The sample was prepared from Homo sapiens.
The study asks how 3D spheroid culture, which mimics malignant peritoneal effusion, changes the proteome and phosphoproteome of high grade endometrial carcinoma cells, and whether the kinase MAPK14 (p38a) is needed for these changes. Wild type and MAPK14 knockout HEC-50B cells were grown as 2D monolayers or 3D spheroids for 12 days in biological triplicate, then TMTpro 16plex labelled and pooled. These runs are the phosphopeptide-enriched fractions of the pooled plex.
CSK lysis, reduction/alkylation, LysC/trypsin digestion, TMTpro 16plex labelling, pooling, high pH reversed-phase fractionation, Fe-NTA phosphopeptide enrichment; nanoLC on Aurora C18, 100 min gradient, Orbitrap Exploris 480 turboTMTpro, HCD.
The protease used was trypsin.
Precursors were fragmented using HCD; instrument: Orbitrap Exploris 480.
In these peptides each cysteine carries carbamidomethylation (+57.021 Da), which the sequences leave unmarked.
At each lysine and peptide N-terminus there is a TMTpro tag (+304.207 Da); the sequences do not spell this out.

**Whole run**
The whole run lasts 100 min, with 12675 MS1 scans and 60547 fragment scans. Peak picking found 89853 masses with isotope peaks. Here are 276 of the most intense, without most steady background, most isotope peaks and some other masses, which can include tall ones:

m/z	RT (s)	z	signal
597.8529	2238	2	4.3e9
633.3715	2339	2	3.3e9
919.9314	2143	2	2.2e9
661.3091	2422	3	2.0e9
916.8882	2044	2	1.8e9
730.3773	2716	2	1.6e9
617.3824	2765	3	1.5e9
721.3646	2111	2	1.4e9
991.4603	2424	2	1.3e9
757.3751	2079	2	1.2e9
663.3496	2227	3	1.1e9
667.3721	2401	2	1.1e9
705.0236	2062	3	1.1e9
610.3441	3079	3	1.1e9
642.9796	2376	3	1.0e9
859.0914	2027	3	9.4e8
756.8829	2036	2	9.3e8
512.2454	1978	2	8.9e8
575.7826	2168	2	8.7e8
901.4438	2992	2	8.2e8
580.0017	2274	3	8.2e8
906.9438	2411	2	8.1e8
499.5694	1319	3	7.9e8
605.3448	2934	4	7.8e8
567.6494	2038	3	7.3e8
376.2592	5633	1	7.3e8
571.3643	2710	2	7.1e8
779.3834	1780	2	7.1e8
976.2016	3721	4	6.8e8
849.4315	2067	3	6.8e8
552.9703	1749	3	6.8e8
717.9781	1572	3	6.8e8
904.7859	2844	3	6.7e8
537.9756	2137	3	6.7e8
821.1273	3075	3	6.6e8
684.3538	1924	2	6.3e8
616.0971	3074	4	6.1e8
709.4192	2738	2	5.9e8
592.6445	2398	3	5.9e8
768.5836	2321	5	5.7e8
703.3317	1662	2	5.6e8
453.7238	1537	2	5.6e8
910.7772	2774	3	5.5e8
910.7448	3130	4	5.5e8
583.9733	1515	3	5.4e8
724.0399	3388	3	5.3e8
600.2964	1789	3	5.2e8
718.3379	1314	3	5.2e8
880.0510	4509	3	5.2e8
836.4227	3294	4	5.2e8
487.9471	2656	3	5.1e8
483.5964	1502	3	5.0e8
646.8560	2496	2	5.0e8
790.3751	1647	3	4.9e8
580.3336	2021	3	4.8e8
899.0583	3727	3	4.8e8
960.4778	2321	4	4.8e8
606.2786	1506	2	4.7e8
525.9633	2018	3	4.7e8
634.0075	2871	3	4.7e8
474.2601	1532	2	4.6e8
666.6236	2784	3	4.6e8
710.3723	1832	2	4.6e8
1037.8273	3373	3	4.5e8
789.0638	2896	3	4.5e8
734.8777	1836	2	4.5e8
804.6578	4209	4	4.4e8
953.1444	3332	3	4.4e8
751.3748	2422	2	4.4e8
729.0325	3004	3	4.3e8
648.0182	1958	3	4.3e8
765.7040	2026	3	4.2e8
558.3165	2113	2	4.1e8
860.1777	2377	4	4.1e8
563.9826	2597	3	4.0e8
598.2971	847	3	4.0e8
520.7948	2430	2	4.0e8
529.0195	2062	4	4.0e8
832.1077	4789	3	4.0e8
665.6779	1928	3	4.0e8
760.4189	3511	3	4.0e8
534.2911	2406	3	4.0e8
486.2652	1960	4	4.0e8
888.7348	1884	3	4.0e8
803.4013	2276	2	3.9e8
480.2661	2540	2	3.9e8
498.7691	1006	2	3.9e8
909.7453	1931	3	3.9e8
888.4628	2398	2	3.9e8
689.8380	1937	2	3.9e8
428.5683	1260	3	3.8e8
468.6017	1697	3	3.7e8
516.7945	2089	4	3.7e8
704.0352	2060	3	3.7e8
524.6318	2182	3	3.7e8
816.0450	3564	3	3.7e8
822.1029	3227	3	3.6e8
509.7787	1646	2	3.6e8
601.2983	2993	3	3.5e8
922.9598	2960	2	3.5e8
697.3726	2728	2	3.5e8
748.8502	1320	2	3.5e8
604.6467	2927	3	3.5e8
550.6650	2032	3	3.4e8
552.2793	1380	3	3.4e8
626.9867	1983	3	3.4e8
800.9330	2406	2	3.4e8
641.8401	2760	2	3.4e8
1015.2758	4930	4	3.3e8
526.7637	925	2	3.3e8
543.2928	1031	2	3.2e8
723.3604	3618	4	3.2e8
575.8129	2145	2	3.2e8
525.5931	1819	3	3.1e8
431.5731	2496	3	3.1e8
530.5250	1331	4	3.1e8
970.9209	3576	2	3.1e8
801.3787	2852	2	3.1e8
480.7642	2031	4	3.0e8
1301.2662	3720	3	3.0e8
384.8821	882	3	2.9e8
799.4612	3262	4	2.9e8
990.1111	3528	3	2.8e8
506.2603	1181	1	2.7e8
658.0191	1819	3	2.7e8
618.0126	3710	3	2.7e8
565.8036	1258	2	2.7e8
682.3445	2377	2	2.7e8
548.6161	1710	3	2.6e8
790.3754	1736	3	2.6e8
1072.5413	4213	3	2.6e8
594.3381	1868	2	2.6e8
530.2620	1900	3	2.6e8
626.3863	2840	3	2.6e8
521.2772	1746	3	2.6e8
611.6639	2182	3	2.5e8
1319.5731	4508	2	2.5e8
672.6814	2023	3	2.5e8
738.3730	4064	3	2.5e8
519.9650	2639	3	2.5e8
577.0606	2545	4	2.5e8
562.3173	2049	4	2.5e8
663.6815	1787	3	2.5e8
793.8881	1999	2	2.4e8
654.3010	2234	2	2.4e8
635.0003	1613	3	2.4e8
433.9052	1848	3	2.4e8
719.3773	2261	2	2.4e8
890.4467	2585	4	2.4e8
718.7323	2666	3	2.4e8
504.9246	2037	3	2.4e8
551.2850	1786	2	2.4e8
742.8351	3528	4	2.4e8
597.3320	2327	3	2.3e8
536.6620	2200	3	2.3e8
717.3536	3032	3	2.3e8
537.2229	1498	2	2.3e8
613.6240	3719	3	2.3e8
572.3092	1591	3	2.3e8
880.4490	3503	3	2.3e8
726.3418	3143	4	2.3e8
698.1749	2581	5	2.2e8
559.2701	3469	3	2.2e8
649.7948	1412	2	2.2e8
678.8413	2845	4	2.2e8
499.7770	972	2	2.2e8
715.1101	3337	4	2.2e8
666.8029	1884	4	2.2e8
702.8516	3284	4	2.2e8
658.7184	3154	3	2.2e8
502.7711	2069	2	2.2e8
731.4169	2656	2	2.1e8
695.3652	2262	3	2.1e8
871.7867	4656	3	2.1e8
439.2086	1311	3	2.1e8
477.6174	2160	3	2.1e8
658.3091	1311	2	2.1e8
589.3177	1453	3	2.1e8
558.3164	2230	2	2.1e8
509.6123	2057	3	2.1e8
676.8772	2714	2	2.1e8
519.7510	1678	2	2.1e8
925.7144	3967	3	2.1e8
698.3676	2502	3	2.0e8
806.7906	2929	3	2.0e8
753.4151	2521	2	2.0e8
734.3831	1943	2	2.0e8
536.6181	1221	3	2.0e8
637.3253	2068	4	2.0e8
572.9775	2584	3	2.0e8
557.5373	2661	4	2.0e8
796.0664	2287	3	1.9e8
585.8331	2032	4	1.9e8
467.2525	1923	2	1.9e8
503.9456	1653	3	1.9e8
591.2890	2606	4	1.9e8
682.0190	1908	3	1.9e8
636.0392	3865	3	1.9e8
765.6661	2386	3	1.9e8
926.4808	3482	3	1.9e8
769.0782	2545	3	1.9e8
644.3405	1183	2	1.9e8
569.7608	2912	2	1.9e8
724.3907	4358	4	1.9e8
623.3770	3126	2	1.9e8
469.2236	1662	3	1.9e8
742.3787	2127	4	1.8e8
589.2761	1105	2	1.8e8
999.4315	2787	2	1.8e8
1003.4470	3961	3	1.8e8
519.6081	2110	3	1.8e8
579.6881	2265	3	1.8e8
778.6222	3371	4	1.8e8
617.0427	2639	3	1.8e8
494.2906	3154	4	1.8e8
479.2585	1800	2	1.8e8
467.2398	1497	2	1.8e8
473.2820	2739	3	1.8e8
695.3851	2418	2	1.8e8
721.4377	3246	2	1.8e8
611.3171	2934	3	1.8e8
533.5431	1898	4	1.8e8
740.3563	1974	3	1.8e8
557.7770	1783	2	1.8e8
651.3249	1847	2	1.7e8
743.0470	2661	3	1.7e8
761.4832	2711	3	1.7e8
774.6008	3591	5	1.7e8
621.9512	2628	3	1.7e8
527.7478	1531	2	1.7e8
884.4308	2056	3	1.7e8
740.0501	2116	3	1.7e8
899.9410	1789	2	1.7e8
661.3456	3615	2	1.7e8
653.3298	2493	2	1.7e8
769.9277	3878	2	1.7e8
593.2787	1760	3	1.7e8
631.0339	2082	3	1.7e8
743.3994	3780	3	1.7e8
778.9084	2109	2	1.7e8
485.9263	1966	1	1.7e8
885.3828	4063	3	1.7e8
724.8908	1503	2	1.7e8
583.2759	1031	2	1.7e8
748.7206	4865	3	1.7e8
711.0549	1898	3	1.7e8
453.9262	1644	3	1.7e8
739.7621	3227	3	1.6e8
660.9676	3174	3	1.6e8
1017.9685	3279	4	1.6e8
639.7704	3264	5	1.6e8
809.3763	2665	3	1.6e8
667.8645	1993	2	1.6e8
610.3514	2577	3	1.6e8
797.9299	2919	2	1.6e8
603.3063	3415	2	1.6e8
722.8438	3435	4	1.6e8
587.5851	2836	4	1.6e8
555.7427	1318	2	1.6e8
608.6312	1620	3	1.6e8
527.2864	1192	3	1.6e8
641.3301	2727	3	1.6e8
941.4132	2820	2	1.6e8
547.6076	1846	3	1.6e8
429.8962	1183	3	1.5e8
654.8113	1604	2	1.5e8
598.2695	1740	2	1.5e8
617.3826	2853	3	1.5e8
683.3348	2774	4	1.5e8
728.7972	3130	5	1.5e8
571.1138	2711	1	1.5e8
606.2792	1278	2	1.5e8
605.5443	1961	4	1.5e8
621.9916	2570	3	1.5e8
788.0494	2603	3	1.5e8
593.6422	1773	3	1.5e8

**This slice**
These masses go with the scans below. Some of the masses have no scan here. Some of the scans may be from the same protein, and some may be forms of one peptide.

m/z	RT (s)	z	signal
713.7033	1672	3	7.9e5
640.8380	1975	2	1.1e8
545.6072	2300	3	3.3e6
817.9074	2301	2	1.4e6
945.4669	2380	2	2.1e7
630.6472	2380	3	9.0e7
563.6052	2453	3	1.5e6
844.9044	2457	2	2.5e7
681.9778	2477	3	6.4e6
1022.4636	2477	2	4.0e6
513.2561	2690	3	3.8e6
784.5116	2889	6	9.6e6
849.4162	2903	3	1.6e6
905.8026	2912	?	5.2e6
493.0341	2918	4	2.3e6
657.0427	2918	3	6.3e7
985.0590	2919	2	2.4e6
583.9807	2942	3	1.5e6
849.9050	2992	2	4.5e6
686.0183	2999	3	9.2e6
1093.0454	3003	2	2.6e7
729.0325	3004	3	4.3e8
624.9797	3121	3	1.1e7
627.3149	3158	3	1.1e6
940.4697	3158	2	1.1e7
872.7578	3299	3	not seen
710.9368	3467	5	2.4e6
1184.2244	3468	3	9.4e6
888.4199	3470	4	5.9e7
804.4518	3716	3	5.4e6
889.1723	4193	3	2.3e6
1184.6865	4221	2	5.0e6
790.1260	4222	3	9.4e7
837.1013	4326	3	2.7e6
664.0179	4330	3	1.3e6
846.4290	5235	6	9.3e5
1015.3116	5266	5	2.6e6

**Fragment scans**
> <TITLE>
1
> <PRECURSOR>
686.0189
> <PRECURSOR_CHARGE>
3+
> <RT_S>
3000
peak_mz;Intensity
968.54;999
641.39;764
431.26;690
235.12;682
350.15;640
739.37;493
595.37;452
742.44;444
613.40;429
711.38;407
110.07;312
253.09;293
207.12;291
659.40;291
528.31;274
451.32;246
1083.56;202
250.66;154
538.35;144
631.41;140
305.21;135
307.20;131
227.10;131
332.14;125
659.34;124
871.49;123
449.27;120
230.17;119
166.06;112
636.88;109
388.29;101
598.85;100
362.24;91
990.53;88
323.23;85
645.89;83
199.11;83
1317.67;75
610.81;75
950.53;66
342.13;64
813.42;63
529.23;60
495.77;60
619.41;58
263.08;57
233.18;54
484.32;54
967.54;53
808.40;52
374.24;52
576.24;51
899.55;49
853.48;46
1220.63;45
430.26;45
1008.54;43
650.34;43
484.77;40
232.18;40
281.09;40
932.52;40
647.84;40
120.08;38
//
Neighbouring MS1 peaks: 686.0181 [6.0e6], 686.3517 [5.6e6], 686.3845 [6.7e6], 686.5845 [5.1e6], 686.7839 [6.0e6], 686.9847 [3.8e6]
Proposed sequence: GS(+79.97)PIPHDPEFGSK
Assignment confidence: very high
Not ruled out: n/a
Protein: Forkhead box protein K1 (FOXK1, P85037)
Peak assignments: 110.07 [immonium H] | 120.08 [immonium F] | 199.11 [internal PE-CO] | 207.12 [internal PH-CO] | 227.10 [internal PE] | 235.12 [internal PH] | 253.09 [internal HD] | 305.21 [whole tag] | 342.13 [internal DPE] | 350.15 [internal PHD] | 362.24 [b1] | 431.26 [b2-H3PO4] | 451.32 [y1] | 484.77 [y6++] | 495.77 [b7-H3PO4++] | 528.31 [b3-H3PO4] | 529.23 [b2] | 538.35 [y2] | 576.24 [internal PHDPE] | 595.37 [y3] | 610.81 [y8++] | 641.39 [b4-H3PO4] | 650.34 [y9-H2O++] | 659.34 [y9++] | 711.38 [a4] | 739.37 [b4] | 742.44 [y4] | 853.48 [y5-H2O] | 871.49 [y5] | 950.53 [y6-H2O] | 968.54 [y6] | 990.53 [b7-H3PO4] | 1083.56 [y7] | 1220.63 [y8] | 1317.67 [y9]

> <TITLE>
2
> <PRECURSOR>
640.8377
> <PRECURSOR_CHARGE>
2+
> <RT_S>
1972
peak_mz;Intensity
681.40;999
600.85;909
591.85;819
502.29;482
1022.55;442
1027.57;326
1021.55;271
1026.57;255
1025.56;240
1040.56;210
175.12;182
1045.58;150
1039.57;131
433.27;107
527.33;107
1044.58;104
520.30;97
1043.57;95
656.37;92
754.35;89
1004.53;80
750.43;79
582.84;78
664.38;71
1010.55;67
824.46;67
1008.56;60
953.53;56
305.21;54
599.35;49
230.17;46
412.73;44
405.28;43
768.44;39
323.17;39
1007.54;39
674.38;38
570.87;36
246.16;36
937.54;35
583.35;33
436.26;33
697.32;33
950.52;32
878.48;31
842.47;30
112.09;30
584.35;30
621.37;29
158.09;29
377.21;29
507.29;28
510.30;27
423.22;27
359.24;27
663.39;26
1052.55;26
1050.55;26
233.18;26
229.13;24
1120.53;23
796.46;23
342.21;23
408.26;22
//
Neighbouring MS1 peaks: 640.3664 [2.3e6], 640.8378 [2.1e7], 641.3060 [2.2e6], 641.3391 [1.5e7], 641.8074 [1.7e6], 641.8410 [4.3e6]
Proposed sequence: QS(+79.97)PGPALAR
Assignment confidence: very high
Not ruled out: n/a
Protein: Forkhead box protein K1 (FOXK1, P85037)
Peak assignments: 112.09 [immonium R-NH3] | 158.09 [y1-NH3] | 175.12 [y1] | 229.13 [y2-NH3] | 246.16 [y2] | 305.21 [whole tag] | 323.17 [internal PGPA] | 342.21 [y3-NH3] | 359.24 [y3] | 405.28 [a1] | 433.27 [b1] | 436.26 [internal PGPAL] | 502.29 [b2-H3PO4] | 507.29 [internal PGPALA] | 510.30 [y5-NH3] | 527.33 [y5] | 584.35 [y6] | 591.85 [parent-H3PO4++] | 599.35 [b3-H3PO4] | 656.37 [b4-H3PO4] | 664.38 [y7-NH3] | 681.40 [y7] | 697.32 [b3] | 750.43 [y8-H3PO4] | 754.35 [b4] | 824.46 [b6-H3PO4] | 937.54 [b7-H3PO4]

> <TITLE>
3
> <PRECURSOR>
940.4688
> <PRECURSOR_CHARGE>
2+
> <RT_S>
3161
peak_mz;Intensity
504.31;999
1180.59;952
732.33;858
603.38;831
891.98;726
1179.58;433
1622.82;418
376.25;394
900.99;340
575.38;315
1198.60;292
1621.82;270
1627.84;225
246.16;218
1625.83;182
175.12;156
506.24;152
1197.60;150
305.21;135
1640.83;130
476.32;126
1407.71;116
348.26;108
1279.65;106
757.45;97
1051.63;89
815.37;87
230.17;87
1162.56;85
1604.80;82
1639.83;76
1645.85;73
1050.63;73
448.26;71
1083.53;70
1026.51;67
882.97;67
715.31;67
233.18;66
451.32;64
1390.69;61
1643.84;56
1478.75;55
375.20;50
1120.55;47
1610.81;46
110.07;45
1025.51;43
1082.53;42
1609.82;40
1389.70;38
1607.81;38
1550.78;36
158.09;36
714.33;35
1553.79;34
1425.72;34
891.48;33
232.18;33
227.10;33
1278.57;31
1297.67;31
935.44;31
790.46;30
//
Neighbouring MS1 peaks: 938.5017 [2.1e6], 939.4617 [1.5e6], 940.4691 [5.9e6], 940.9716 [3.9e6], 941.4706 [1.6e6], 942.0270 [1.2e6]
Proposed sequence: AQVPGPLT(+79.97)PEMEAR
Assignment confidence: very high
Not ruled out: n/a
Protein: tRNA endonuclease ANKZF1 (ANKZF1, Q9H8Y5)
Peak assignments: 158.09 [y1-NH3] | 175.12 [y1] | 227.10 [internal PE] | 246.16 [y2] | 305.21 [whole tag] | 348.26 [a1] | 375.20 [y3] | 376.25 [b1] | 476.32 [a2] | 504.31 [b2] | 506.24 [y4] | 575.38 [a3] | 603.38 [b3] | 714.33 [y6-H2O] | 715.31 [y6-NH3] | 732.33 [y6] | 757.45 [b5] | 815.37 [y7-H3PO4] | 891.48 [parent-H3PO4++] | 1025.51 [y9-H3PO4] | 1050.63 [b8-H3PO4] | 1051.63 [b8-H3PO4 isotope] | 1082.53 [y10-H3PO4] | 1179.58 [y11-H3PO4]

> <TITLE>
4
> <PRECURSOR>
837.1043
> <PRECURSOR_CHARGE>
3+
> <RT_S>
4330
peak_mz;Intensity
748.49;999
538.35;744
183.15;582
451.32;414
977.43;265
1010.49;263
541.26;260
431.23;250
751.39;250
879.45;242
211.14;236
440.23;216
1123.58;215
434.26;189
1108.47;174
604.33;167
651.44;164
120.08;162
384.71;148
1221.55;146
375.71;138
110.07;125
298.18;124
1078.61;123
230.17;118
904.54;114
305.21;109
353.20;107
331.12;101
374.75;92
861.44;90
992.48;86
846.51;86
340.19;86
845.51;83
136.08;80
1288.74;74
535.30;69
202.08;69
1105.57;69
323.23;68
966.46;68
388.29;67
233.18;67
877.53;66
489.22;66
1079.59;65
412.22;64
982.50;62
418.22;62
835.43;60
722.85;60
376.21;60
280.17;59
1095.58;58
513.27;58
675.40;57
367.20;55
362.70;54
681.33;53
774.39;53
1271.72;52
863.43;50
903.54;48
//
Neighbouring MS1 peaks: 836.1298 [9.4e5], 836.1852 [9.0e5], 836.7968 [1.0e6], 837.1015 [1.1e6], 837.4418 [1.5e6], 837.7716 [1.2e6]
Proposed sequence: ETS(+79.97)FQMLPISNEPISK
Assignment confidence: very high
Not ruled out: n/a
Protein: Leucine-rich repeat transmembrane protein FLRT3 (FLRT3, Q9NZU0)
Peak assignments: 120.08 [immonium F] | 183.15 [internal LP-CO] | 202.08 [internal SN] | 211.14 [internal LP] | 280.17 [internal PIS-H2O] | 298.18 [internal PIS] | 305.21 [whole tag] | 331.12 [internal SNE] | 340.19 [internal EPI] | 374.75 [y4++] | 412.22 [internal PISN] | 434.26 [b1] | 451.32 [y1] | 535.30 [b2] | 538.35 [y2] | 541.26 [internal PISNE] | 604.33 [b3-H3PO4] | 651.44 [y3] | 748.49 [y4] | 751.39 [b4-H3PO4] | 877.53 [y5] | 879.45 [b5-H3PO4] | 977.43 [b5] | 1010.49 [b6-H3PO4] | 1078.61 [y7] | 1108.47 [b6] | 1123.58 [b7-H3PO4] | 1221.55 [b7] | 1271.72 [y9-NH3] | 1288.74 [y9]

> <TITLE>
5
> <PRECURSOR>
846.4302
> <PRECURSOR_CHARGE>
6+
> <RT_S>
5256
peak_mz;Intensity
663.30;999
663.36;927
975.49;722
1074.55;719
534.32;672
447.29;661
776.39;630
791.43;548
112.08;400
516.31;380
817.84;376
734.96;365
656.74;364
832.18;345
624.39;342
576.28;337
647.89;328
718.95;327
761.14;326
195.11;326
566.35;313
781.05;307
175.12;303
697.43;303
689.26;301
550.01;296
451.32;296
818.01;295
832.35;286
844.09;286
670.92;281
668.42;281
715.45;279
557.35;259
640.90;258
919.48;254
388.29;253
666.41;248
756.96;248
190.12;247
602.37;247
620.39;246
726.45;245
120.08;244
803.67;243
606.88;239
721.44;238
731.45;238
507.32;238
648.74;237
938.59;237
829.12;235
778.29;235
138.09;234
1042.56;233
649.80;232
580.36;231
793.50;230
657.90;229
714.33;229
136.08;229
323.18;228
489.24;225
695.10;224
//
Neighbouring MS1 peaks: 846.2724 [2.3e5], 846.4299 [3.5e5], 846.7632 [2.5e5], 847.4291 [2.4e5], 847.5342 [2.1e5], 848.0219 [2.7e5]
Proposed sequence: AASEQQADTSGGDS(+79.97)PKDESKPPFSYAQLIVQAISSAQDR as its M+1 isotope
Assignment confidence: low
Not ruled out: AASEQQADTS(+79.97)GGDSPKDESKPPFSYAQLIVQAISSAQDR as its M+1 isotope, very low; AASEQQADT(+79.97)SGGDSPKDESKPPFSYAQLIVQAISSAQDR as its M+1 isotope, very low; AASEQQADTSGGDSPKDESKPPFS(+79.97)YAQLIVQAISSAQDR as its M+1 isotope, very low
Protein: Forkhead box protein K1 (FOXK1, P85037), if the peptide is right
Peak assignments for the leading candidate: 120.08 [immonium F] | 136.08 [immonium Y] | 175.12 [y1] | 447.29 [b2] | 489.24 [y4] | 516.31 [b3-H2O] | 534.32 [b3] | 576.28 [y5] | 663.30 [y6] | 663.36 [b4] | 776.39 [y7] | 791.43 [b5] | 919.48 [b6] | 975.49 [y9] | 1074.55 [y10]

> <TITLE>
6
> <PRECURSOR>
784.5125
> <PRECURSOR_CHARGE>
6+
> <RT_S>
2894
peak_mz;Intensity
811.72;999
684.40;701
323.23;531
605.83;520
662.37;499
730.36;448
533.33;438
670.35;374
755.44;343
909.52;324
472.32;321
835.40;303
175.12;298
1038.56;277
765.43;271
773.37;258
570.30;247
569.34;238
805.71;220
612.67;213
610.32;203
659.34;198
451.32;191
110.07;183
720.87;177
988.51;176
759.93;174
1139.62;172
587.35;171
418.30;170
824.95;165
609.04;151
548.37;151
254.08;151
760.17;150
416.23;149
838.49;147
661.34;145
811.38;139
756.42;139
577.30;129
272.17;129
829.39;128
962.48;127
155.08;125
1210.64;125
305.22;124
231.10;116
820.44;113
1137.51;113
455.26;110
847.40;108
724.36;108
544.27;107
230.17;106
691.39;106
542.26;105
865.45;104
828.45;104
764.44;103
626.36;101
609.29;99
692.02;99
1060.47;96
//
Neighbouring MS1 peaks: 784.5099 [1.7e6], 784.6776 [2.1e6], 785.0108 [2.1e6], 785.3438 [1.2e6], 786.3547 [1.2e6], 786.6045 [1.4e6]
Proposed sequence: unassigned

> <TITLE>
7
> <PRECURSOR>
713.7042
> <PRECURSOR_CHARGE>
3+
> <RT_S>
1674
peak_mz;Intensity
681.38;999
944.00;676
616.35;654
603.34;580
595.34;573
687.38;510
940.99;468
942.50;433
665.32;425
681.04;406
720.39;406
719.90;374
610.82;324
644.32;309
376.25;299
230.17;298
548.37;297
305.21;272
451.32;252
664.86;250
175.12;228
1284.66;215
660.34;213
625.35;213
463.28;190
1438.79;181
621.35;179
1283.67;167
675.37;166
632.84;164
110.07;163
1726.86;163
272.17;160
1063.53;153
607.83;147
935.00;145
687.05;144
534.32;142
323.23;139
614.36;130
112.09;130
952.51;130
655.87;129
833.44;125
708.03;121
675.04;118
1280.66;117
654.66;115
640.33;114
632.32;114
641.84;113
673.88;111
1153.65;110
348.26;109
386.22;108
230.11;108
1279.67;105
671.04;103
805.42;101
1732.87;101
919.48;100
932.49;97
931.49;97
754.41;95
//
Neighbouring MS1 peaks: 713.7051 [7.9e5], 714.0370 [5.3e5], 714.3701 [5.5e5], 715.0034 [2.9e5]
Proposed sequence: ASAS(+79.97)PSTSSTSSRPK
Assignment confidence: high
Not ruled out: n/a
Protein: Phosphatase and actin regulator 2 (PHACTR2, O75167)
Peak assignments: 112.09 [immonium R-NH3] | 305.21 [whole tag] | 348.26 [a1] | 376.25 [b1] | 451.32 [y1] | 463.28 [b2] | 534.32 [b3] | 548.37 [y2] | 603.34 [b4-H3PO4] | 681.04 [parent-H3PO4+++] | 708.03 [parent-NH3+++] | 719.90 [y11++] | 720.39 [y11++ isotope] | 754.41 [y12-H3PO4++] | 833.44 [y14-H3PO4++] | 1153.65 [y8] | 1438.79 [y11]

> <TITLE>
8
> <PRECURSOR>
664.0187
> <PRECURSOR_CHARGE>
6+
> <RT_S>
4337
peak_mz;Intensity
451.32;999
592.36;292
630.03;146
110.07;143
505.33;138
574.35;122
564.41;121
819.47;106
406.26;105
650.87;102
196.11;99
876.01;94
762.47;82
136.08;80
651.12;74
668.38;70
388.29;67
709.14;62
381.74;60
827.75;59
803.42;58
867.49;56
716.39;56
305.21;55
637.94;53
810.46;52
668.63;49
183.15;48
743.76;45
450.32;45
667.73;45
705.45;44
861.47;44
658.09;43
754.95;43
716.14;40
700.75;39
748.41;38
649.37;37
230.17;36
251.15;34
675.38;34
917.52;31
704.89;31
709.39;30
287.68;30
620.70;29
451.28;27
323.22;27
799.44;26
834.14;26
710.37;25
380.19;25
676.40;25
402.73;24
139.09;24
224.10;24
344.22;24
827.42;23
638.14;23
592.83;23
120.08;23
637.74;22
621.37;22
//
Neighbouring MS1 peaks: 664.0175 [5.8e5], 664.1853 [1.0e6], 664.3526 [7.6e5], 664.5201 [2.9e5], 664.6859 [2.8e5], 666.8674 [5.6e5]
Proposed sequence: SSLQLDQKEDSQSRQGGYSM(+15.99)HQLQGNK as its M+1 isotope
Assignment confidence: very low
Not ruled out: SSLQLDQKEDSQSRQGGYSM(+15.99)HQLQGN(+0.98)K, very low
Protein: Arf-GAP with SH3 domain, ANK repeat and PH domain-containing protein 1 (ASAP1, Q9ULH1), if the peptide is right
Peak assignments for the leading candidate: 110.07 [immonium H] | 136.08 [immonium Y] | 305.21 [whole tag] | 451.28 [a2] | 451.32 [y1] | 574.35 [b3-H2O] | 592.36 [b3] | 676.40 [internal DQK] | 754.95 [b8++] | 799.44 [b16+++] | 810.46 [b9-H2O++] | 819.47 [b9++]

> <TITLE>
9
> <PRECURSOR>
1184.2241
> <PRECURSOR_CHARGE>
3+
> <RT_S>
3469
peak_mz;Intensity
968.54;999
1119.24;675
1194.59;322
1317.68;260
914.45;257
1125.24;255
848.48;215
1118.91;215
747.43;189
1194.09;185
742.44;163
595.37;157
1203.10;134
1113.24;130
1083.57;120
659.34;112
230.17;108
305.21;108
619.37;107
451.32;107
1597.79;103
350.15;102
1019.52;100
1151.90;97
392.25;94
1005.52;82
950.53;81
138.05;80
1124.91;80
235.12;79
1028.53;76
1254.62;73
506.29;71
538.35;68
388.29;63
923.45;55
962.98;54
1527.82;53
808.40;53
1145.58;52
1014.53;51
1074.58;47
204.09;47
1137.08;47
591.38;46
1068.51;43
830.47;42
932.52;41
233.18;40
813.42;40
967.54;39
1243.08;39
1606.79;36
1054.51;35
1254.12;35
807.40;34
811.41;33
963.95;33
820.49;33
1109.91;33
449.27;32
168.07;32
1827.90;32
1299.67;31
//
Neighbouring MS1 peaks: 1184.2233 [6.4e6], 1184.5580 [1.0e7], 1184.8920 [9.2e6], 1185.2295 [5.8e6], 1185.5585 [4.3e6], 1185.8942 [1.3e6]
Relative to scan 1, this peptide measures about 1494.62 Da heavier. Recurring here: that scan's y1, y2, y3, y4, y6, y7, y9 and y9++.
Proposed sequence: SGGLQTPECLS(+79.97)REGS(+79.97)PIPHDPEFGSK
Assignment confidence: very high
Not ruled out: n/a
Protein: Forkhead box protein K1 (FOXK1, P85037)
Peak assignments: 235.12 [internal PH] | 305.21 [whole tag] | 350.15 [internal PHD] | 392.25 [b1] | 449.27 [b2] | 451.32 [y1] | 506.29 [b3] | 538.35 [y2] | 591.38 [a4] | 595.37 [y3] | 619.37 [b4] | 659.34 [y9++] | 742.44 [y4] | 747.43 [b5] | 820.49 [a6] | 830.47 [b6-H2O] | 848.48 [b6] | 950.53 [y6-H2O] | 968.54 [y6] | 1068.51 [b17-H3PO4++] | 1074.58 [b8] | 1083.57 [y7] | 1243.08 [b20-H3PO4++] | 1299.67 [y9-H2O] | 1317.68 [y9] | 1527.82 [y11]

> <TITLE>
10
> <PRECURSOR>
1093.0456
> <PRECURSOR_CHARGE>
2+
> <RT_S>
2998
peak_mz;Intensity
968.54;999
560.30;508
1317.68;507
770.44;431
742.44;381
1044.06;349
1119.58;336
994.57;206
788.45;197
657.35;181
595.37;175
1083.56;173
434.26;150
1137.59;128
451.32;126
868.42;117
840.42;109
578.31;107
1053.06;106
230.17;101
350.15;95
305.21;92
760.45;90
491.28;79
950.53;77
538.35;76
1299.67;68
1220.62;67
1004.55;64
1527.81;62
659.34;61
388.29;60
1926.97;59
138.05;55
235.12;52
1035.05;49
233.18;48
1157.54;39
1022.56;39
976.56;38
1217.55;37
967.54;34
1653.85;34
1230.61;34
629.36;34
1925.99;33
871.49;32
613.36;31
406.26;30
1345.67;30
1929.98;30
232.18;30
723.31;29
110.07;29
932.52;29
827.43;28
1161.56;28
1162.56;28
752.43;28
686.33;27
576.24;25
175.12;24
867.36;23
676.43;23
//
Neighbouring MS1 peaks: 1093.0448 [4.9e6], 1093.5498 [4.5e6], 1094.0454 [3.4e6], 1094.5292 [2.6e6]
Relative to scan 1, this peptide measures about 129.04 Da heavier. Shared peaks include scan 1's y3, y4, y5, y6, y7, y8, y9 and y9++. Moved by the same mass: that scan's b1 to 491.28 (b2 here), b4 to 868.42 (b5 here).
Proposed sequence: EGS(+79.97)PIPHDPEFGSK
Assignment confidence: very high
Not ruled out: n/a
Protein: Forkhead box protein K1 (FOXK1, P85037)
Peak assignments: 110.07 [immonium H] | 235.12 [internal PH] | 305.21 [whole tag] | 350.15 [internal PHD] | 406.26 [a1] | 434.26 [b1] | 451.32 [y1] | 491.28 [b2] | 538.35 [y2] | 560.30 [b3-H3PO4] | 576.24 [internal PHDPE] | 595.37 [y3] | 657.35 [b4-H3PO4] | 659.34 [y9++] | 723.31 [internal PHDPEF] | 742.44 [y4] | 770.44 [b5-H3PO4] | 827.43 [y13-H3PO4++] | 840.42 [a5] | 868.42 [b5] | 871.49 [y5] | 950.53 [y6-H2O] | 968.54 [y6] | 1004.55 [b7-H3PO4] | 1044.06 [parent-H3PO4++] | 1083.56 [y7] | 1119.58 [b8-H3PO4] | 1217.55 [b8] | 1220.62 [y8] | 1299.67 [y9-H2O] | 1317.68 [y9] | 1345.67 [b10-H3PO4] | 1527.81 [y11] | 1653.85 [y13-H3PO4]

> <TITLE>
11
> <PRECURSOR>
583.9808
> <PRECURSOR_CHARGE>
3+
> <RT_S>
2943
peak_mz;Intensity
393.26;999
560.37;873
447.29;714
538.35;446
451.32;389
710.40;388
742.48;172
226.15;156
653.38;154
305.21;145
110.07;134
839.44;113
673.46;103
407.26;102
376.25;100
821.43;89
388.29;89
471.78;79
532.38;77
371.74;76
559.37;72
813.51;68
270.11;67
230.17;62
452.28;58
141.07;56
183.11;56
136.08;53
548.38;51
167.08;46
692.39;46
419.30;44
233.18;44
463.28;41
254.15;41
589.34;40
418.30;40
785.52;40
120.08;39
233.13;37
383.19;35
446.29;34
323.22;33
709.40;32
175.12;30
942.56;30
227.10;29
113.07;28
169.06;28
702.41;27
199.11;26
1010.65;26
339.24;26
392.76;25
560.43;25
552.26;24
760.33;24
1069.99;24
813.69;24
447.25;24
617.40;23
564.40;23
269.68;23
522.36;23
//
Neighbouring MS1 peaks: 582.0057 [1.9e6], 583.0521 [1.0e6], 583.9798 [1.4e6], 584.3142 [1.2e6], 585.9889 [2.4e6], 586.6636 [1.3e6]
Proposed sequence: AAIIS(+79.97)AEGDSK
Assignment confidence: very high
Not ruled out: n/a
Protein: Prohibitin 1 (PHB1, P35232)
Peak assignments: 269.68 [y2++] | 305.21 [whole tag] | 376.25 [b1] | 419.30 [a2] | 447.29 [b2] | 451.32 [y1] | 532.38 [a3] | 538.35 [y2] | 560.37 [b3] | 653.38 [y3] | 673.46 [b4] | 692.39 [y4-H2O] | 710.40 [y4] | 742.48 [b5-H3PO4] | 813.51 [b6-H3PO4] | 821.43 [y5-H2O] | 839.44 [y5] | 942.56 [b7-H3PO4]

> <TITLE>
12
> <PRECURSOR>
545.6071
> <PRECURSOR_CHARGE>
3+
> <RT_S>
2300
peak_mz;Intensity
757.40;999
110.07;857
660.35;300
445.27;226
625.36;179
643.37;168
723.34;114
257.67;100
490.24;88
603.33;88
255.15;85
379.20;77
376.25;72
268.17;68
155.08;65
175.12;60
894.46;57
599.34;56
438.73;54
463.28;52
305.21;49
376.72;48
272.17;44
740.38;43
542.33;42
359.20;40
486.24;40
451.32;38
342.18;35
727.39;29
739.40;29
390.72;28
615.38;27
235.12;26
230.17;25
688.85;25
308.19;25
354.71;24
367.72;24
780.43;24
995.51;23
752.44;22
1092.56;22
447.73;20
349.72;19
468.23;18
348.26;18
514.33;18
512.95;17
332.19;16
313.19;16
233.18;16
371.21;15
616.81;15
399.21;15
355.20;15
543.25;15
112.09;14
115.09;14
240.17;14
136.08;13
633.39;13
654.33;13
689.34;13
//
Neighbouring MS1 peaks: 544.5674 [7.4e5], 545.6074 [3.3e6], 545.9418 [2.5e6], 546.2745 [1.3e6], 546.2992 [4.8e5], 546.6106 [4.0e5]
Proposed sequence: AS(+79.97)PTHPGLMSPR
Assignment confidence: very high
Not ruled out: n/a
Protein: Forkhead box protein K1 (FOXK1, P85037)
Peak assignments: 110.07 [immonium H] | 112.09 [immonium R-NH3] | 155.08 [internal PG] | 175.12 [y1] | 235.12 [internal HP] | 255.15 [y2-NH3] | 268.17 [internal PGL] | 272.17 [y2] | 305.21 [whole tag] | 342.18 [y3-NH3] | 348.26 [a1] | 359.20 [y3] | 376.25 [b1] | 379.20 [y7++] | 390.72 [b5-H3PO4++] | 399.21 [internal PGLM] | 438.73 [y8-H2O++] | 445.27 [b2-H3PO4] | 447.73 [y8++] | 486.24 [internal PGLMS] | 490.24 [y4] | 512.95 [parent-H3PO4+++] | 542.33 [b3-H3PO4] | 543.25 [b2] | 603.33 [y5] | 643.37 [b4-H3PO4] | 660.35 [y6] | 723.34 [b4-H2O] | 739.40 [y7-H2O] | 740.38 [y7-NH3] | 757.40 [y7] | 780.43 [b5-H3PO4] | 894.46 [y8] | 995.51 [y9] | 1092.56 [y10]

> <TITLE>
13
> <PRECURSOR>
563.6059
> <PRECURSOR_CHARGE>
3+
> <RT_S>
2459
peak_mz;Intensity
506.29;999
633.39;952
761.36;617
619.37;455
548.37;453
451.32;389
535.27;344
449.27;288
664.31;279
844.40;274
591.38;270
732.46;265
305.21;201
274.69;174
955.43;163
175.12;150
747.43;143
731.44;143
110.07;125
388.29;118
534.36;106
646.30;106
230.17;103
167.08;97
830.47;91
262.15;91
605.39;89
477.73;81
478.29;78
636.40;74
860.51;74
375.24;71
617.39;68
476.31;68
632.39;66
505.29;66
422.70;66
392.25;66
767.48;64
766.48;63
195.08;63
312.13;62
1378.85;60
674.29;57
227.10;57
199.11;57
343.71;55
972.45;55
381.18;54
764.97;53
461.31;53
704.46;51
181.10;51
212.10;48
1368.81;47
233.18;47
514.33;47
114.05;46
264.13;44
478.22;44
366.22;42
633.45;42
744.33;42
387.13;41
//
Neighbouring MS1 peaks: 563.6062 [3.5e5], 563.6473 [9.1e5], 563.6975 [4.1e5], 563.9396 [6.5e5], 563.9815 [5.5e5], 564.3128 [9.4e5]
Against scan 9, the neutral mass is about 1861.85 Da lighter. Recurring here: scan 9's b1, b2, b3, b4 and b5.
Proposed sequence: SGGLQT(+79.97)PECLSR
Assignment confidence: very high
Not ruled out: n/a
Protein: Forkhead box protein K1 (FOXK1, P85037)
Peak assignments: 175.12 [y1] | 199.11 [internal PE-CO] | 227.10 [internal PE] | 262.15 [y2] | 305.21 [whole tag] | 375.24 [y3] | 381.18 [y6++] | 387.13 [internal PEC] | 392.25 [b1] | 422.70 [y7-H3PO4++] | 449.27 [b2] | 478.29 [a3] | 506.29 [b3] | 535.27 [y4] | 591.38 [a4] | 619.37 [b4] | 646.30 [y5-H2O] | 664.31 [y5] | 744.33 [y6-NH3] | 747.43 [b5] | 761.36 [y6] | 830.47 [b6-H3PO4] | 844.40 [y7-H3PO4] | 972.45 [y8-H3PO4]

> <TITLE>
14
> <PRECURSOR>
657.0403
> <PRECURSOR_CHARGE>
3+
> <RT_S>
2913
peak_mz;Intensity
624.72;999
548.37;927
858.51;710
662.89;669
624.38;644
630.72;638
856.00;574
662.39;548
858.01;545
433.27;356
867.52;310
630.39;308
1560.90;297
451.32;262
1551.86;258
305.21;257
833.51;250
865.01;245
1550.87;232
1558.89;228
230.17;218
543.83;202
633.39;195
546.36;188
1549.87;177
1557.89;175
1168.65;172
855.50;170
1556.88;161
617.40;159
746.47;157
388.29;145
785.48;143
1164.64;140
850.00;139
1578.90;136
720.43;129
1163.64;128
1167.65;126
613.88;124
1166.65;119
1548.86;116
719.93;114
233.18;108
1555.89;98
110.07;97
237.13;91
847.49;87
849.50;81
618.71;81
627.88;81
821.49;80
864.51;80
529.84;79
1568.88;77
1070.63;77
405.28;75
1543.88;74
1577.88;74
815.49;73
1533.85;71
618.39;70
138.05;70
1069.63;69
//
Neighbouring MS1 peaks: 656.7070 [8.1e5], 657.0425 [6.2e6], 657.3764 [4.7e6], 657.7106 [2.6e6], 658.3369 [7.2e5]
Proposed sequence: QLSLSPRPAS(+79.97)PK
Assignment confidence: very high
Not ruled out: n/a
Protein: Protein Wiz (WIZ, O95785)
Peak assignments: 305.21 [whole tag] | 405.28 [a1] | 433.27 [b1] | 451.32 [y1] | 543.83 [b7++] | 546.36 [b2] | 548.37 [y2] | 617.40 [y3-H3PO4] | 624.38 [parent-H3PO4+++] | 624.72 [parent-H3PO4+++ isotope] | 627.88 [b9++] | 633.39 [b3] | 662.39 [b10-H3PO4++] | 662.89 [b10-H3PO4++ isotope] | 746.47 [b4] | 785.48 [y5-H3PO4] | 815.49 [b5-H2O] | 833.51 [b5] | 1069.63 [b7-NH3] | 1070.63 [b7-NH3 isotope]

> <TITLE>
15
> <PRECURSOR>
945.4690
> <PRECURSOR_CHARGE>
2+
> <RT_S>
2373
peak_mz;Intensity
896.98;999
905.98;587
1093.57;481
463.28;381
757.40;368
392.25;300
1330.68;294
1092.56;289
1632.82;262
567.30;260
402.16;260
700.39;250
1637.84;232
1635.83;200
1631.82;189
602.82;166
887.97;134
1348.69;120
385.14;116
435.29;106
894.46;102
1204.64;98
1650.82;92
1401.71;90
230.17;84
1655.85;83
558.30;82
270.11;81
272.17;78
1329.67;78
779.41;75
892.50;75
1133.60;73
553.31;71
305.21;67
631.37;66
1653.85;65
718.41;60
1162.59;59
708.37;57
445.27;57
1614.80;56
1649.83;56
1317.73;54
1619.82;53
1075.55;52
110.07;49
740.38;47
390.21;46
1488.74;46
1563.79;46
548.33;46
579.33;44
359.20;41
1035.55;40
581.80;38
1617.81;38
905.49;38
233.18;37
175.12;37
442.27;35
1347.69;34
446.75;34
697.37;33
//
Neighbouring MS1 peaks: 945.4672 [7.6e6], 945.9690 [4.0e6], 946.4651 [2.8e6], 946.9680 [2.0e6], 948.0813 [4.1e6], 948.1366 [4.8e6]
Compared with scan 12, this peptide measures about 255.12 Da heavier. Recurring here: that scan's y1, y2, y3, y7, y8 and y10. Moved by the same mass: that scan's b1 to 631.37 (b4 here).
Proposed sequence: SAPAS(+79.97)PTHPGLMSPR
Assignment confidence: very high
Not ruled out: n/a
Protein: Forkhead box protein K1 (FOXK1, P85037)
Peak assignments: 110.07 [immonium H] | 175.12 [y1] | 272.17 [y2] | 305.21 [whole tag] | 359.20 [y3] | 392.25 [b1] | 435.29 [a2] | 445.27 [b2-H2O] | 463.28 [b2] | 631.37 [b4] | 700.39 [b5-H3PO4] | 740.38 [y7-NH3] | 757.40 [y7] | 894.46 [y8] | 1035.55 [b8-H3PO4] | 1092.56 [y10] | 1329.67 [y13-H3PO4]

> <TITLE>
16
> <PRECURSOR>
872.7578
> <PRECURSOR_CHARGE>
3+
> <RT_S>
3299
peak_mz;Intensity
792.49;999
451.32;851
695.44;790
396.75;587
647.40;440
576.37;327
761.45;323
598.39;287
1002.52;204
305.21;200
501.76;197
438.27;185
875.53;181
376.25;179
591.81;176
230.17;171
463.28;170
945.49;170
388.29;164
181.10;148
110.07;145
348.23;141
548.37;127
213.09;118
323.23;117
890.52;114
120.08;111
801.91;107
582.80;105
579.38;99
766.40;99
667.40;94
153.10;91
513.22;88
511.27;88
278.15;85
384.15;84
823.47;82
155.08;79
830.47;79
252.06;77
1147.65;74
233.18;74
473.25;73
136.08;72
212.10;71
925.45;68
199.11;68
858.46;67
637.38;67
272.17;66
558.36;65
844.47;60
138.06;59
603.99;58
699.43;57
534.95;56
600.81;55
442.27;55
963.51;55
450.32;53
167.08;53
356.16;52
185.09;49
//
Proposed sequence: ASIANS(+79.97)DGPTAGSQT(+79.97)PPFK as its M+2 isotope
Assignment confidence: high
Not ruled out: n/a
Protein: Phosphatase and actin regulator 2 (PHACTR2, O75167)
Peak assignments: 120.08 [immonium F] | 155.08 [internal GP] | 181.10 [internal PT-H2O] | 199.11 [internal PT] | 305.21 [whole tag] | 348.23 [y3++] | 376.25 [b1] | 396.75 [y4++] | 438.27 [y5-H3PO4++] | 451.32 [y1] | 463.28 [b2] | 548.37 [a3] | 558.36 [b3-H2O] | 576.37 [b3] | 598.39 [y2] | 647.40 [b4] | 695.44 [y3] | 761.45 [b5] | 792.49 [y4] | 830.47 [b6-H3PO4] | 875.53 [y5-H3PO4] | 945.49 [b7-H3PO4] | 1002.52 [b8-H3PO4] | 1147.65 [y8-H3PO4]

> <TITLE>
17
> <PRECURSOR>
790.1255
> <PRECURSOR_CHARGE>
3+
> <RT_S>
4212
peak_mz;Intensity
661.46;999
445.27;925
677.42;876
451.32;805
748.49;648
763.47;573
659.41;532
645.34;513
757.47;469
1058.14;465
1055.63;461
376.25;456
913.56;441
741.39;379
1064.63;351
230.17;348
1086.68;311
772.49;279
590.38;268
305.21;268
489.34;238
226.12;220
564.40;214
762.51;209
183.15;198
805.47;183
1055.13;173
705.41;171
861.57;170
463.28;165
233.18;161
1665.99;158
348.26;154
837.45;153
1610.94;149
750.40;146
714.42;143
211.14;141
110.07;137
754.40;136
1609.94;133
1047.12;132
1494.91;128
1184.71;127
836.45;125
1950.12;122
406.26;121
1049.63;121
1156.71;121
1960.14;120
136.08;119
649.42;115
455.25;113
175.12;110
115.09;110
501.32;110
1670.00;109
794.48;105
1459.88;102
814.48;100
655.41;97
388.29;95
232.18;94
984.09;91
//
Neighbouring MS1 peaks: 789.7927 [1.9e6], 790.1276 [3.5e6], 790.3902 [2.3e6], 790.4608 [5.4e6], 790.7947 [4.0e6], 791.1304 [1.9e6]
Proposed sequence: AS(+79.97)PLRPLYPQISPLK
Assignment confidence: very high
Not ruled out: n/a
Protein: Forkhead box protein K1 (FOXK1, P85037)
Peak assignments: 136.08 [immonium Y] | 183.15 [internal PL-CO] | 211.14 [internal PL] | 226.12 [internal PQ] | 305.21 [whole tag] | 348.26 [a1] | 376.25 [b1] | 406.26 [b5-H3PO4++] | 445.27 [b2-H3PO4] | 451.32 [y1] | 455.25 [b5++] | 564.40 [y2] | 655.41 [b4-H3PO4] | 661.46 [y3] | 705.41 [b10-H3PO4++] | 748.49 [y4] | 754.40 [b10++] | 757.47 [parent-H3PO4+++] | 805.47 [b12-H3PO4++] | 861.57 [y5] | 913.56 [y13++] | 1086.68 [y7] | 1184.71 [b8-H3PO4] | 1459.88 [y10] | 1609.94 [b12-H3PO4] | 1610.94 [b12-H3PO4 isotope]

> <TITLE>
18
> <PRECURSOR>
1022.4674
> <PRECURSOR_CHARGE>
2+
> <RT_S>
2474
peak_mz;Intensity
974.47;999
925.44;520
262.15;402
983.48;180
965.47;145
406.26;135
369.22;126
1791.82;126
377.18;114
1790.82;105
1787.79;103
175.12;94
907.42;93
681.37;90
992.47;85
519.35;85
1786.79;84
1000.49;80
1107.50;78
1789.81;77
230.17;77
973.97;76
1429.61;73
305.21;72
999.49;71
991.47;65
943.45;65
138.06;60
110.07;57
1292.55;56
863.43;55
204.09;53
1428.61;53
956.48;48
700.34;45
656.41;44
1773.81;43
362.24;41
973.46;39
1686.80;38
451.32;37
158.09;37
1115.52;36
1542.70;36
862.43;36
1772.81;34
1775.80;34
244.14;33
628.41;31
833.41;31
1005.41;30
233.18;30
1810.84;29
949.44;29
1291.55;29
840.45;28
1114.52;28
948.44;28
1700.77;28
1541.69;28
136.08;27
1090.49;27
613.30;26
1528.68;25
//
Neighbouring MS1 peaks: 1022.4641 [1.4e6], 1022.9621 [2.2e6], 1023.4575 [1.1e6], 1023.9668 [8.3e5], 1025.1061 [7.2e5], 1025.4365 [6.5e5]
Proposed sequence: TLHS(+79.97)DDEGTVLDDSR
Assignment confidence: very high
Not ruled out: n/a
Protein: AH receptor-interacting protein (AIP, O00170)
Peak assignments: 110.07 [immonium H] | 158.09 [y1-NH3] | 175.12 [y1] | 244.14 [y2-H2O] | 262.15 [y2] | 305.21 [whole tag] | 377.18 [y3] | 406.26 [b1] | 519.35 [b2] | 628.41 [a3] | 656.41 [b3] | 840.45 [b5-H3PO4] | 862.43 [y8] | 991.47 [y9]

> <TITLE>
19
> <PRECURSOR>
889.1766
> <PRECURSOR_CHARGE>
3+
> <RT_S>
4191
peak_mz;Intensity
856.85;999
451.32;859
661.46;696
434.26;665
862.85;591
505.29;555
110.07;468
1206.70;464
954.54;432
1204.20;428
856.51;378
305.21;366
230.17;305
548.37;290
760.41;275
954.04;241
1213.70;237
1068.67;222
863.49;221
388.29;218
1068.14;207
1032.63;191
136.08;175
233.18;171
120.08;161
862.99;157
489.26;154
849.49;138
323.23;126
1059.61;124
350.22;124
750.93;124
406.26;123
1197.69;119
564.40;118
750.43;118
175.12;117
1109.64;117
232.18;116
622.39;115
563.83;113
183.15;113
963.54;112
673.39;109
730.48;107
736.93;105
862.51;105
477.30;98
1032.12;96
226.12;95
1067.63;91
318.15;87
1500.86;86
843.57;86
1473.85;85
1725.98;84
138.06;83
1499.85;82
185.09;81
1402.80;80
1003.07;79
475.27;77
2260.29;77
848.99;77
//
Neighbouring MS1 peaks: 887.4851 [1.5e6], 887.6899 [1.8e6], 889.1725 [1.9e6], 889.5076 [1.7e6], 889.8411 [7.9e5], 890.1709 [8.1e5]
Relative to scan 17, this peptide measures about 297.15 Da heavier. The peaks in common include scan 17's y1, y2 and y3.
Proposed sequence: EAPASPLRPLYPQIS(+79.97)PLK
Assignment confidence: high
Not ruled out: n/a
Protein: Forkhead box protein K1 (FOXK1, P85037)
Peak assignments: 136.08 [immonium Y] | 185.09 [internal SP] | 226.12 [internal PQ] | 305.21 [whole tag] | 406.26 [a1] | 434.26 [b1] | 451.32 [y1] | 477.30 [a2] | 505.29 [b2] | 563.83 [b8++] | 564.40 [y2] | 661.46 [y3] | 673.39 [b4] | 730.48 [y4-H3PO4] | 750.43 [b11++] | 750.93 [b11++ isotope] | 760.41 [b5] | 843.57 [y5-H3PO4] | 856.51 [parent-H3PO4+++] | 856.85 [parent-H3PO4+++ isotope] | 862.99 [b13++] | 863.49 [b13++ isotope] | 954.04 [b15-H3PO4++] | 954.54 [b15-H3PO4++ isotope] | 1032.12 [y16-H3PO4++] | 1067.63 [y17-H3PO4++] | 1068.14 [y17-H3PO4++ isotope] | 1068.67 [y7-H3PO4] | 1109.64 [b8-NH3] | 1499.85 [b11] | 1500.86 [b11 isotope]

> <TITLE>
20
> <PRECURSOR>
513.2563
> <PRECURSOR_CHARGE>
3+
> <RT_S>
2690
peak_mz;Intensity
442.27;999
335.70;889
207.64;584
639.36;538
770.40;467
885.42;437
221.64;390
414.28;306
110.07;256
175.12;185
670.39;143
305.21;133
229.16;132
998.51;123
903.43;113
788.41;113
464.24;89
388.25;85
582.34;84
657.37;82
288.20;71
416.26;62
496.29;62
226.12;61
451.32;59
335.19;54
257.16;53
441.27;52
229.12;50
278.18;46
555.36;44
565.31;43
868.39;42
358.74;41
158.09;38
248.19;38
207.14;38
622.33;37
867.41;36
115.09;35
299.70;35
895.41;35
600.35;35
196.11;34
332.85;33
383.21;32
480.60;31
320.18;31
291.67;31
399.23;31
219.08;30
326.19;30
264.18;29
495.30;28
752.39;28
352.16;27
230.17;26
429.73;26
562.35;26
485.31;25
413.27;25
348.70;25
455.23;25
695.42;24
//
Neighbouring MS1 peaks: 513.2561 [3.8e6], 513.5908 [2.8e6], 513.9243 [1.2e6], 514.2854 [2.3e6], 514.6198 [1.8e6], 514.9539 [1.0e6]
Proposed sequence: HLDMGS(+79.97)PQLR
Assignment confidence: very high
Not ruled out: n/a
Protein: Centrosomal protein of 68 kDa (CEP68, Q76N32)
Peak assignments: 110.07 [immonium H] | 158.09 [y1-NH3] | 175.12 [y1] | 221.64 [b1++] | 226.12 [internal PQ] | 229.12 [internal LD] | 257.16 [y4++] | 278.18 [b2++] | 288.20 [y2] | 291.67 [y5-H3PO4++] | 305.21 [whole tag] | 320.18 [y6-H3PO4++] | 335.70 [b3++] | 399.23 [y3-NH3] | 414.28 [a1] | 416.26 [y3] | 429.73 [b5++] | 442.27 [b1] | 464.24 [b6-H3PO4++] | 480.60 [parent-H3PO4+++] | 495.30 [y4-H2O] | 496.29 [y4-NH3] | 555.36 [b2] | 582.34 [y5-H3PO4] | 639.36 [y6-H3PO4] | 670.39 [b3] | 770.40 [y7-H3PO4] | 885.42 [y8-H3PO4] | 998.51 [y9-H3PO4]

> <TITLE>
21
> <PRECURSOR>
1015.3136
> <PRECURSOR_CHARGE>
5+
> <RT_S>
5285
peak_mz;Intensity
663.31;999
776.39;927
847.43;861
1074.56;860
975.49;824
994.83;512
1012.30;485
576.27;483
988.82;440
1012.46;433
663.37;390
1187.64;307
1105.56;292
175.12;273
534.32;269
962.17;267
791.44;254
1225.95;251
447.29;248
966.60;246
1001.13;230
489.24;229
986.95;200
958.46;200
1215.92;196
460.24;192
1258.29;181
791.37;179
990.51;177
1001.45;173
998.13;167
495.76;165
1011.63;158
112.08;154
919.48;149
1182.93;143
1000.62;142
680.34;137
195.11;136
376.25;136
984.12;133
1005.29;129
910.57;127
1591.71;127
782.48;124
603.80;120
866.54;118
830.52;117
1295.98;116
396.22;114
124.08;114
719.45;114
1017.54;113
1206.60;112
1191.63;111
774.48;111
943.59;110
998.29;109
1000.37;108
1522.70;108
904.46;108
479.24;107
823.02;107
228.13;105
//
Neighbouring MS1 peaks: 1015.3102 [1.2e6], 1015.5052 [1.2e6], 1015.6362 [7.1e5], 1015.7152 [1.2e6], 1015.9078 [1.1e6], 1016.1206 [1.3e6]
Proposed sequence: AASEQQADTSGGDS(+79.97)PKDESKPPFSYAQLIVQAISSAQDR
Assignment confidence: moderate
Not ruled out: AASEQQADTSGGDSPKDESKPPFS(+79.97)YAQLIVQAISSAQDR, very low; AASEQQADTSGGDSPKDES(+79.97)KPPFSYAQLIVQAISSAQDR, very low
Protein: Forkhead box protein K1 (FOXK1, P85037)
Peak assignments for the leading candidate: 175.12 [y1] | 195.11 [internal PP] | 228.13 [internal VQ] | 376.25 [b1] | 447.29 [b2] | 479.24 [y9-H2O++] | 489.24 [y4] | 534.32 [b3] | 576.27 [y5] | 663.31 [y6] | 663.37 [b4] | 774.48 [internal KPPF] | 776.39 [y7] | 847.43 [y8] | 919.48 [b6] | 958.46 [y9-NH3] | 975.49 [y9] | 994.83 [b20+++] | 1074.56 [y10] | 1105.56 [b8] | 1187.64 [y11] | 1206.60 [b9] | 1258.29 [b27+++] | 1295.98 [b28+++] | 1522.70 [b13] | 1591.71 [b14-H3PO4]

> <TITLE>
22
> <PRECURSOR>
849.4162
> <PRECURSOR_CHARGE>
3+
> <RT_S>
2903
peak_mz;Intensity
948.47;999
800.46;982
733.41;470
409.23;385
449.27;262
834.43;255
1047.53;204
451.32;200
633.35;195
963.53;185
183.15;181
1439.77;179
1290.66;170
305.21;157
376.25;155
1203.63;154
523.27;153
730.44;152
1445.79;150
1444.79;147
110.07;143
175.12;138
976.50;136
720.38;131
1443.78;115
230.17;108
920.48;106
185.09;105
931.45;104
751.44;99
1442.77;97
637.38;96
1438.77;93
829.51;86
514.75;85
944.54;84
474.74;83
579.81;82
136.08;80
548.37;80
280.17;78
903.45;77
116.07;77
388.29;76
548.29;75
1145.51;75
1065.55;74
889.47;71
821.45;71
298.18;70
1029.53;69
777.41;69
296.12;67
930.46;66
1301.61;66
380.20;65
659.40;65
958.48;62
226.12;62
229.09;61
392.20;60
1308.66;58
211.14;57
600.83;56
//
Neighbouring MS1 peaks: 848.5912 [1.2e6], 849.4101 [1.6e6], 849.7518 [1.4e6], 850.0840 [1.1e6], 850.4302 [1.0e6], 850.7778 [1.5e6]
Proposed sequence: GSPSSGGNPLSGVASSS(+79.97)PNLPHR
Assignment confidence: high
Not ruled out: GSPSSGGNPLSGVASS(+79.97)SPNLPHR, very low
Protein: Phosphatidylinositol polyphosphate 5-phosphatase type IV (INPP5E, Q9NRR6)
Peak assignments for the leading candidate: 110.07 [immonium H] | 175.12 [y1] | 183.15 [internal PL-CO] | 185.09 [internal SP] | 211.14 [internal PL] | 229.09 [internal GGN] | 280.17 [internal PLS-H2O] | 298.18 [internal PLS] | 305.21 [whole tag] | 392.20 [y3-NH3] | 409.23 [y3] | 449.27 [b2] | 633.35 [b4] | 720.38 [b5] | 733.41 [y6] | 777.41 [b6] | 834.43 [b7] | 889.47 [y8-H3PO4] | 920.48 [a8] | 930.46 [b8-H2O] | 931.45 [b8-NH3] | 948.47 [b8] | 976.50 [y9-H3PO4] | 1047.53 [y10-H3PO4] | 1145.51 [y10] | 1203.63 [y12-H3PO4] | 1290.66 [y13-H3PO4] | 1301.61 [y12]

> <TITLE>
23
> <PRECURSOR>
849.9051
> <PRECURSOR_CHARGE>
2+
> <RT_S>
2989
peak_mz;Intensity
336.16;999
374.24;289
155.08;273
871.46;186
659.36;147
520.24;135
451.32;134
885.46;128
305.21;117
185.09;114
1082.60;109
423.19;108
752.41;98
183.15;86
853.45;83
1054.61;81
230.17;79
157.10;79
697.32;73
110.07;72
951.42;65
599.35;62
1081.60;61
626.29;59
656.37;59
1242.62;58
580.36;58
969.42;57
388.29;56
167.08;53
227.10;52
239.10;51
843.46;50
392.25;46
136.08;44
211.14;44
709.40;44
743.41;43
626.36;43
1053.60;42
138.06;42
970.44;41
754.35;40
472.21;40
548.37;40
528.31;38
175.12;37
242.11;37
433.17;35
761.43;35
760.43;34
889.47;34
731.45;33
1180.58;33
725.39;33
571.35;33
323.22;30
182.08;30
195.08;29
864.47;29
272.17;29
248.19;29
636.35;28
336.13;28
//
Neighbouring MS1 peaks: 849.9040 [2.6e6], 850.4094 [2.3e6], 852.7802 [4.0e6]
Proposed sequence: S(+79.97)PGAGSQPLPSPGY
Assignment confidence: very high
Not ruled out: n/a
Protein: Isoform 2 of Pleckstrin homology domain-containing family A member 4 (PLEKHA4, Q9H4M7-2)
Peak assignments: 136.08 [immonium Y] | 155.08 [internal PG] | 157.10 [internal PS-CO] | 167.08 [internal PS-H2O] | 182.08 [y1] | 183.15 [internal PL-CO] | 185.09 [internal PS] | 211.14 [internal PL] | 239.10 [y2] | 242.11 [internal SPG] | 305.21 [whole tag] | 336.16 [y3] | 423.19 [y4] | 472.21 [b1] | 520.24 [y5] | 528.31 [b3-H3PO4] | 599.35 [b4-H3PO4] | 626.29 [b3] | 656.37 [b5-H3PO4] | 697.32 [b4] | 754.35 [b5] | 871.46 [b7-H3PO4] | 951.42 [b7-H2O] | 1081.60 [b9-H3PO4]

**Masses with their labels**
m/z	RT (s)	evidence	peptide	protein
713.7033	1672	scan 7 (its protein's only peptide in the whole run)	ASAS(+79.97)PSTSSTSSRPK	PHACTR2 (rests on one peptide)
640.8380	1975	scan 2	QS(+79.97)PGPALAR	FOXK1
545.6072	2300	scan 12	AS(+79.97)PTHPGLMSPR	FOXK1
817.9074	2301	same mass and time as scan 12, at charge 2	AS(+79.97)PTHPGLMSPR	FOXK1
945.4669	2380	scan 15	SAPAS(+79.97)PTHPGLMSPR	FOXK1
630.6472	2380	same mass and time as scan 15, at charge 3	SAPAS(+79.97)PTHPGLMSPR	FOXK1
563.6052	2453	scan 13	SGGLQT(+79.97)PECLSR	FOXK1
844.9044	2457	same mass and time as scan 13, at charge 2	SGGLQT(+79.97)PECLSR	FOXK1
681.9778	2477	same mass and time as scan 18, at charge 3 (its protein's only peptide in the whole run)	TLHS(+79.97)DDEGTVLDDSR	AIP (rests on one peptide)
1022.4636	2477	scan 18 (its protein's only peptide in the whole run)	TLHS(+79.97)DDEGTVLDDSR	AIP (rests on one peptide)
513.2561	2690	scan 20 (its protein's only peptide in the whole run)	HLDMGS(+79.97)PQLR	CEP68 (rests on one peptide)
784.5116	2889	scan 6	unlabelled	-
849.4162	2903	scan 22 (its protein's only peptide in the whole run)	GSPSSGGNPLSGVASSS(+79.97)PNLPHR (site uncertain)	INPP5E (rests on one peptide)
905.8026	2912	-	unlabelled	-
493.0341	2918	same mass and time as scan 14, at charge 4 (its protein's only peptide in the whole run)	QLSLSPRPAS(+79.97)PK	WIZ (rests on one peptide)
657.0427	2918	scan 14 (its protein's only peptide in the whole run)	QLSLSPRPAS(+79.97)PK	WIZ (rests on one peptide)
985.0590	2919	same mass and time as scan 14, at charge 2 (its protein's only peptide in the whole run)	QLSLSPRPAS(+79.97)PK	WIZ (rests on one peptide)
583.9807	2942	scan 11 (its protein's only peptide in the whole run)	AAIIS(+79.97)AEGDSK	PHB1 (rests on one peptide)
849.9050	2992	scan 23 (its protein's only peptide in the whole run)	S(+79.97)PGAGSQPLPSPGY	PLEKHA4 (rests on one peptide)
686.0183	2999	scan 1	GS(+79.97)PIPHDPEFGSK	FOXK1
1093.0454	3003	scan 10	EGS(+79.97)PIPHDPEFGSK	FOXK1
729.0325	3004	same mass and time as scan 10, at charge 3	EGS(+79.97)PIPHDPEFGSK	FOXK1
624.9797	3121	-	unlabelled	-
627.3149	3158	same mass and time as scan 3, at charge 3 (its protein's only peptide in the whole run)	AQVPGPLT(+79.97)PEMEAR	ANKZF1 (rests on one peptide)
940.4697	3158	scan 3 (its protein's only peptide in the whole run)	AQVPGPLT(+79.97)PEMEAR	ANKZF1 (rests on one peptide)
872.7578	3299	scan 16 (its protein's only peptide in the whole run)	ASIANS(+79.97)DGPTAGSQT(+79.97)PPFK as its M+2 isotope	PHACTR2 (rests on one peptide)
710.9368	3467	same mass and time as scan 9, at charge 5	SGGLQTPECLS(+79.97)REGS(+79.97)PIPHDPEFGSK	FOXK1
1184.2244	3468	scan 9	SGGLQTPECLS(+79.97)REGS(+79.97)PIPHDPEFGSK	FOXK1
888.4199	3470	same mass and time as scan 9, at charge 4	SGGLQTPECLS(+79.97)REGS(+79.97)PIPHDPEFGSK	FOXK1
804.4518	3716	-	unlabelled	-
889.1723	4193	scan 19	EAPASPLRPLYPQIS(+79.97)PLK	FOXK1
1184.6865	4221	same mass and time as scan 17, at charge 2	AS(+79.97)PLRPLYPQISPLK	FOXK1
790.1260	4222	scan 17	AS(+79.97)PLRPLYPQISPLK	FOXK1
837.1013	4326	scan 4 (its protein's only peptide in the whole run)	ETS(+79.97)FQMLPISNEPISK	FLRT3 (rests on one peptide)
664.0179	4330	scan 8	SSLQLDQKEDSQSRQGGYSM(+15.99)HQLQGNK as its M+1 isotope (only a guess)	ASAP1, if the peptide is right
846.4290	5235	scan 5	AASEQQADTSGGDS(+79.97)PKDESKPPFSYAQLIVQAISSAQDR as its M+1 isotope (only a guess)	FOXK1, if the peptide is right
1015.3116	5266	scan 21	AASEQQADTSGGDS(+79.97)PKDESKPPFSYAQLIVQAISSAQDR (site uncertain)	FOXK1

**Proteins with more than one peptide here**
- Scans 1, 2, 9, 10, 12, 13, 15, 17, 19 and 21: 10 peptides of Forkhead box protein K1 (FOXK1, P85037). These scans cover residues 100-108, 209-226, 286-324 and 416-456 of its 733 residues. Scan 5 may belong here too.
- Scans 7 and 16: 2 peptides of Phosphatase and actin regulator 2 (PHACTR2, O75167). These scans cover residues 11-29 and 234-248 of its 634 residues.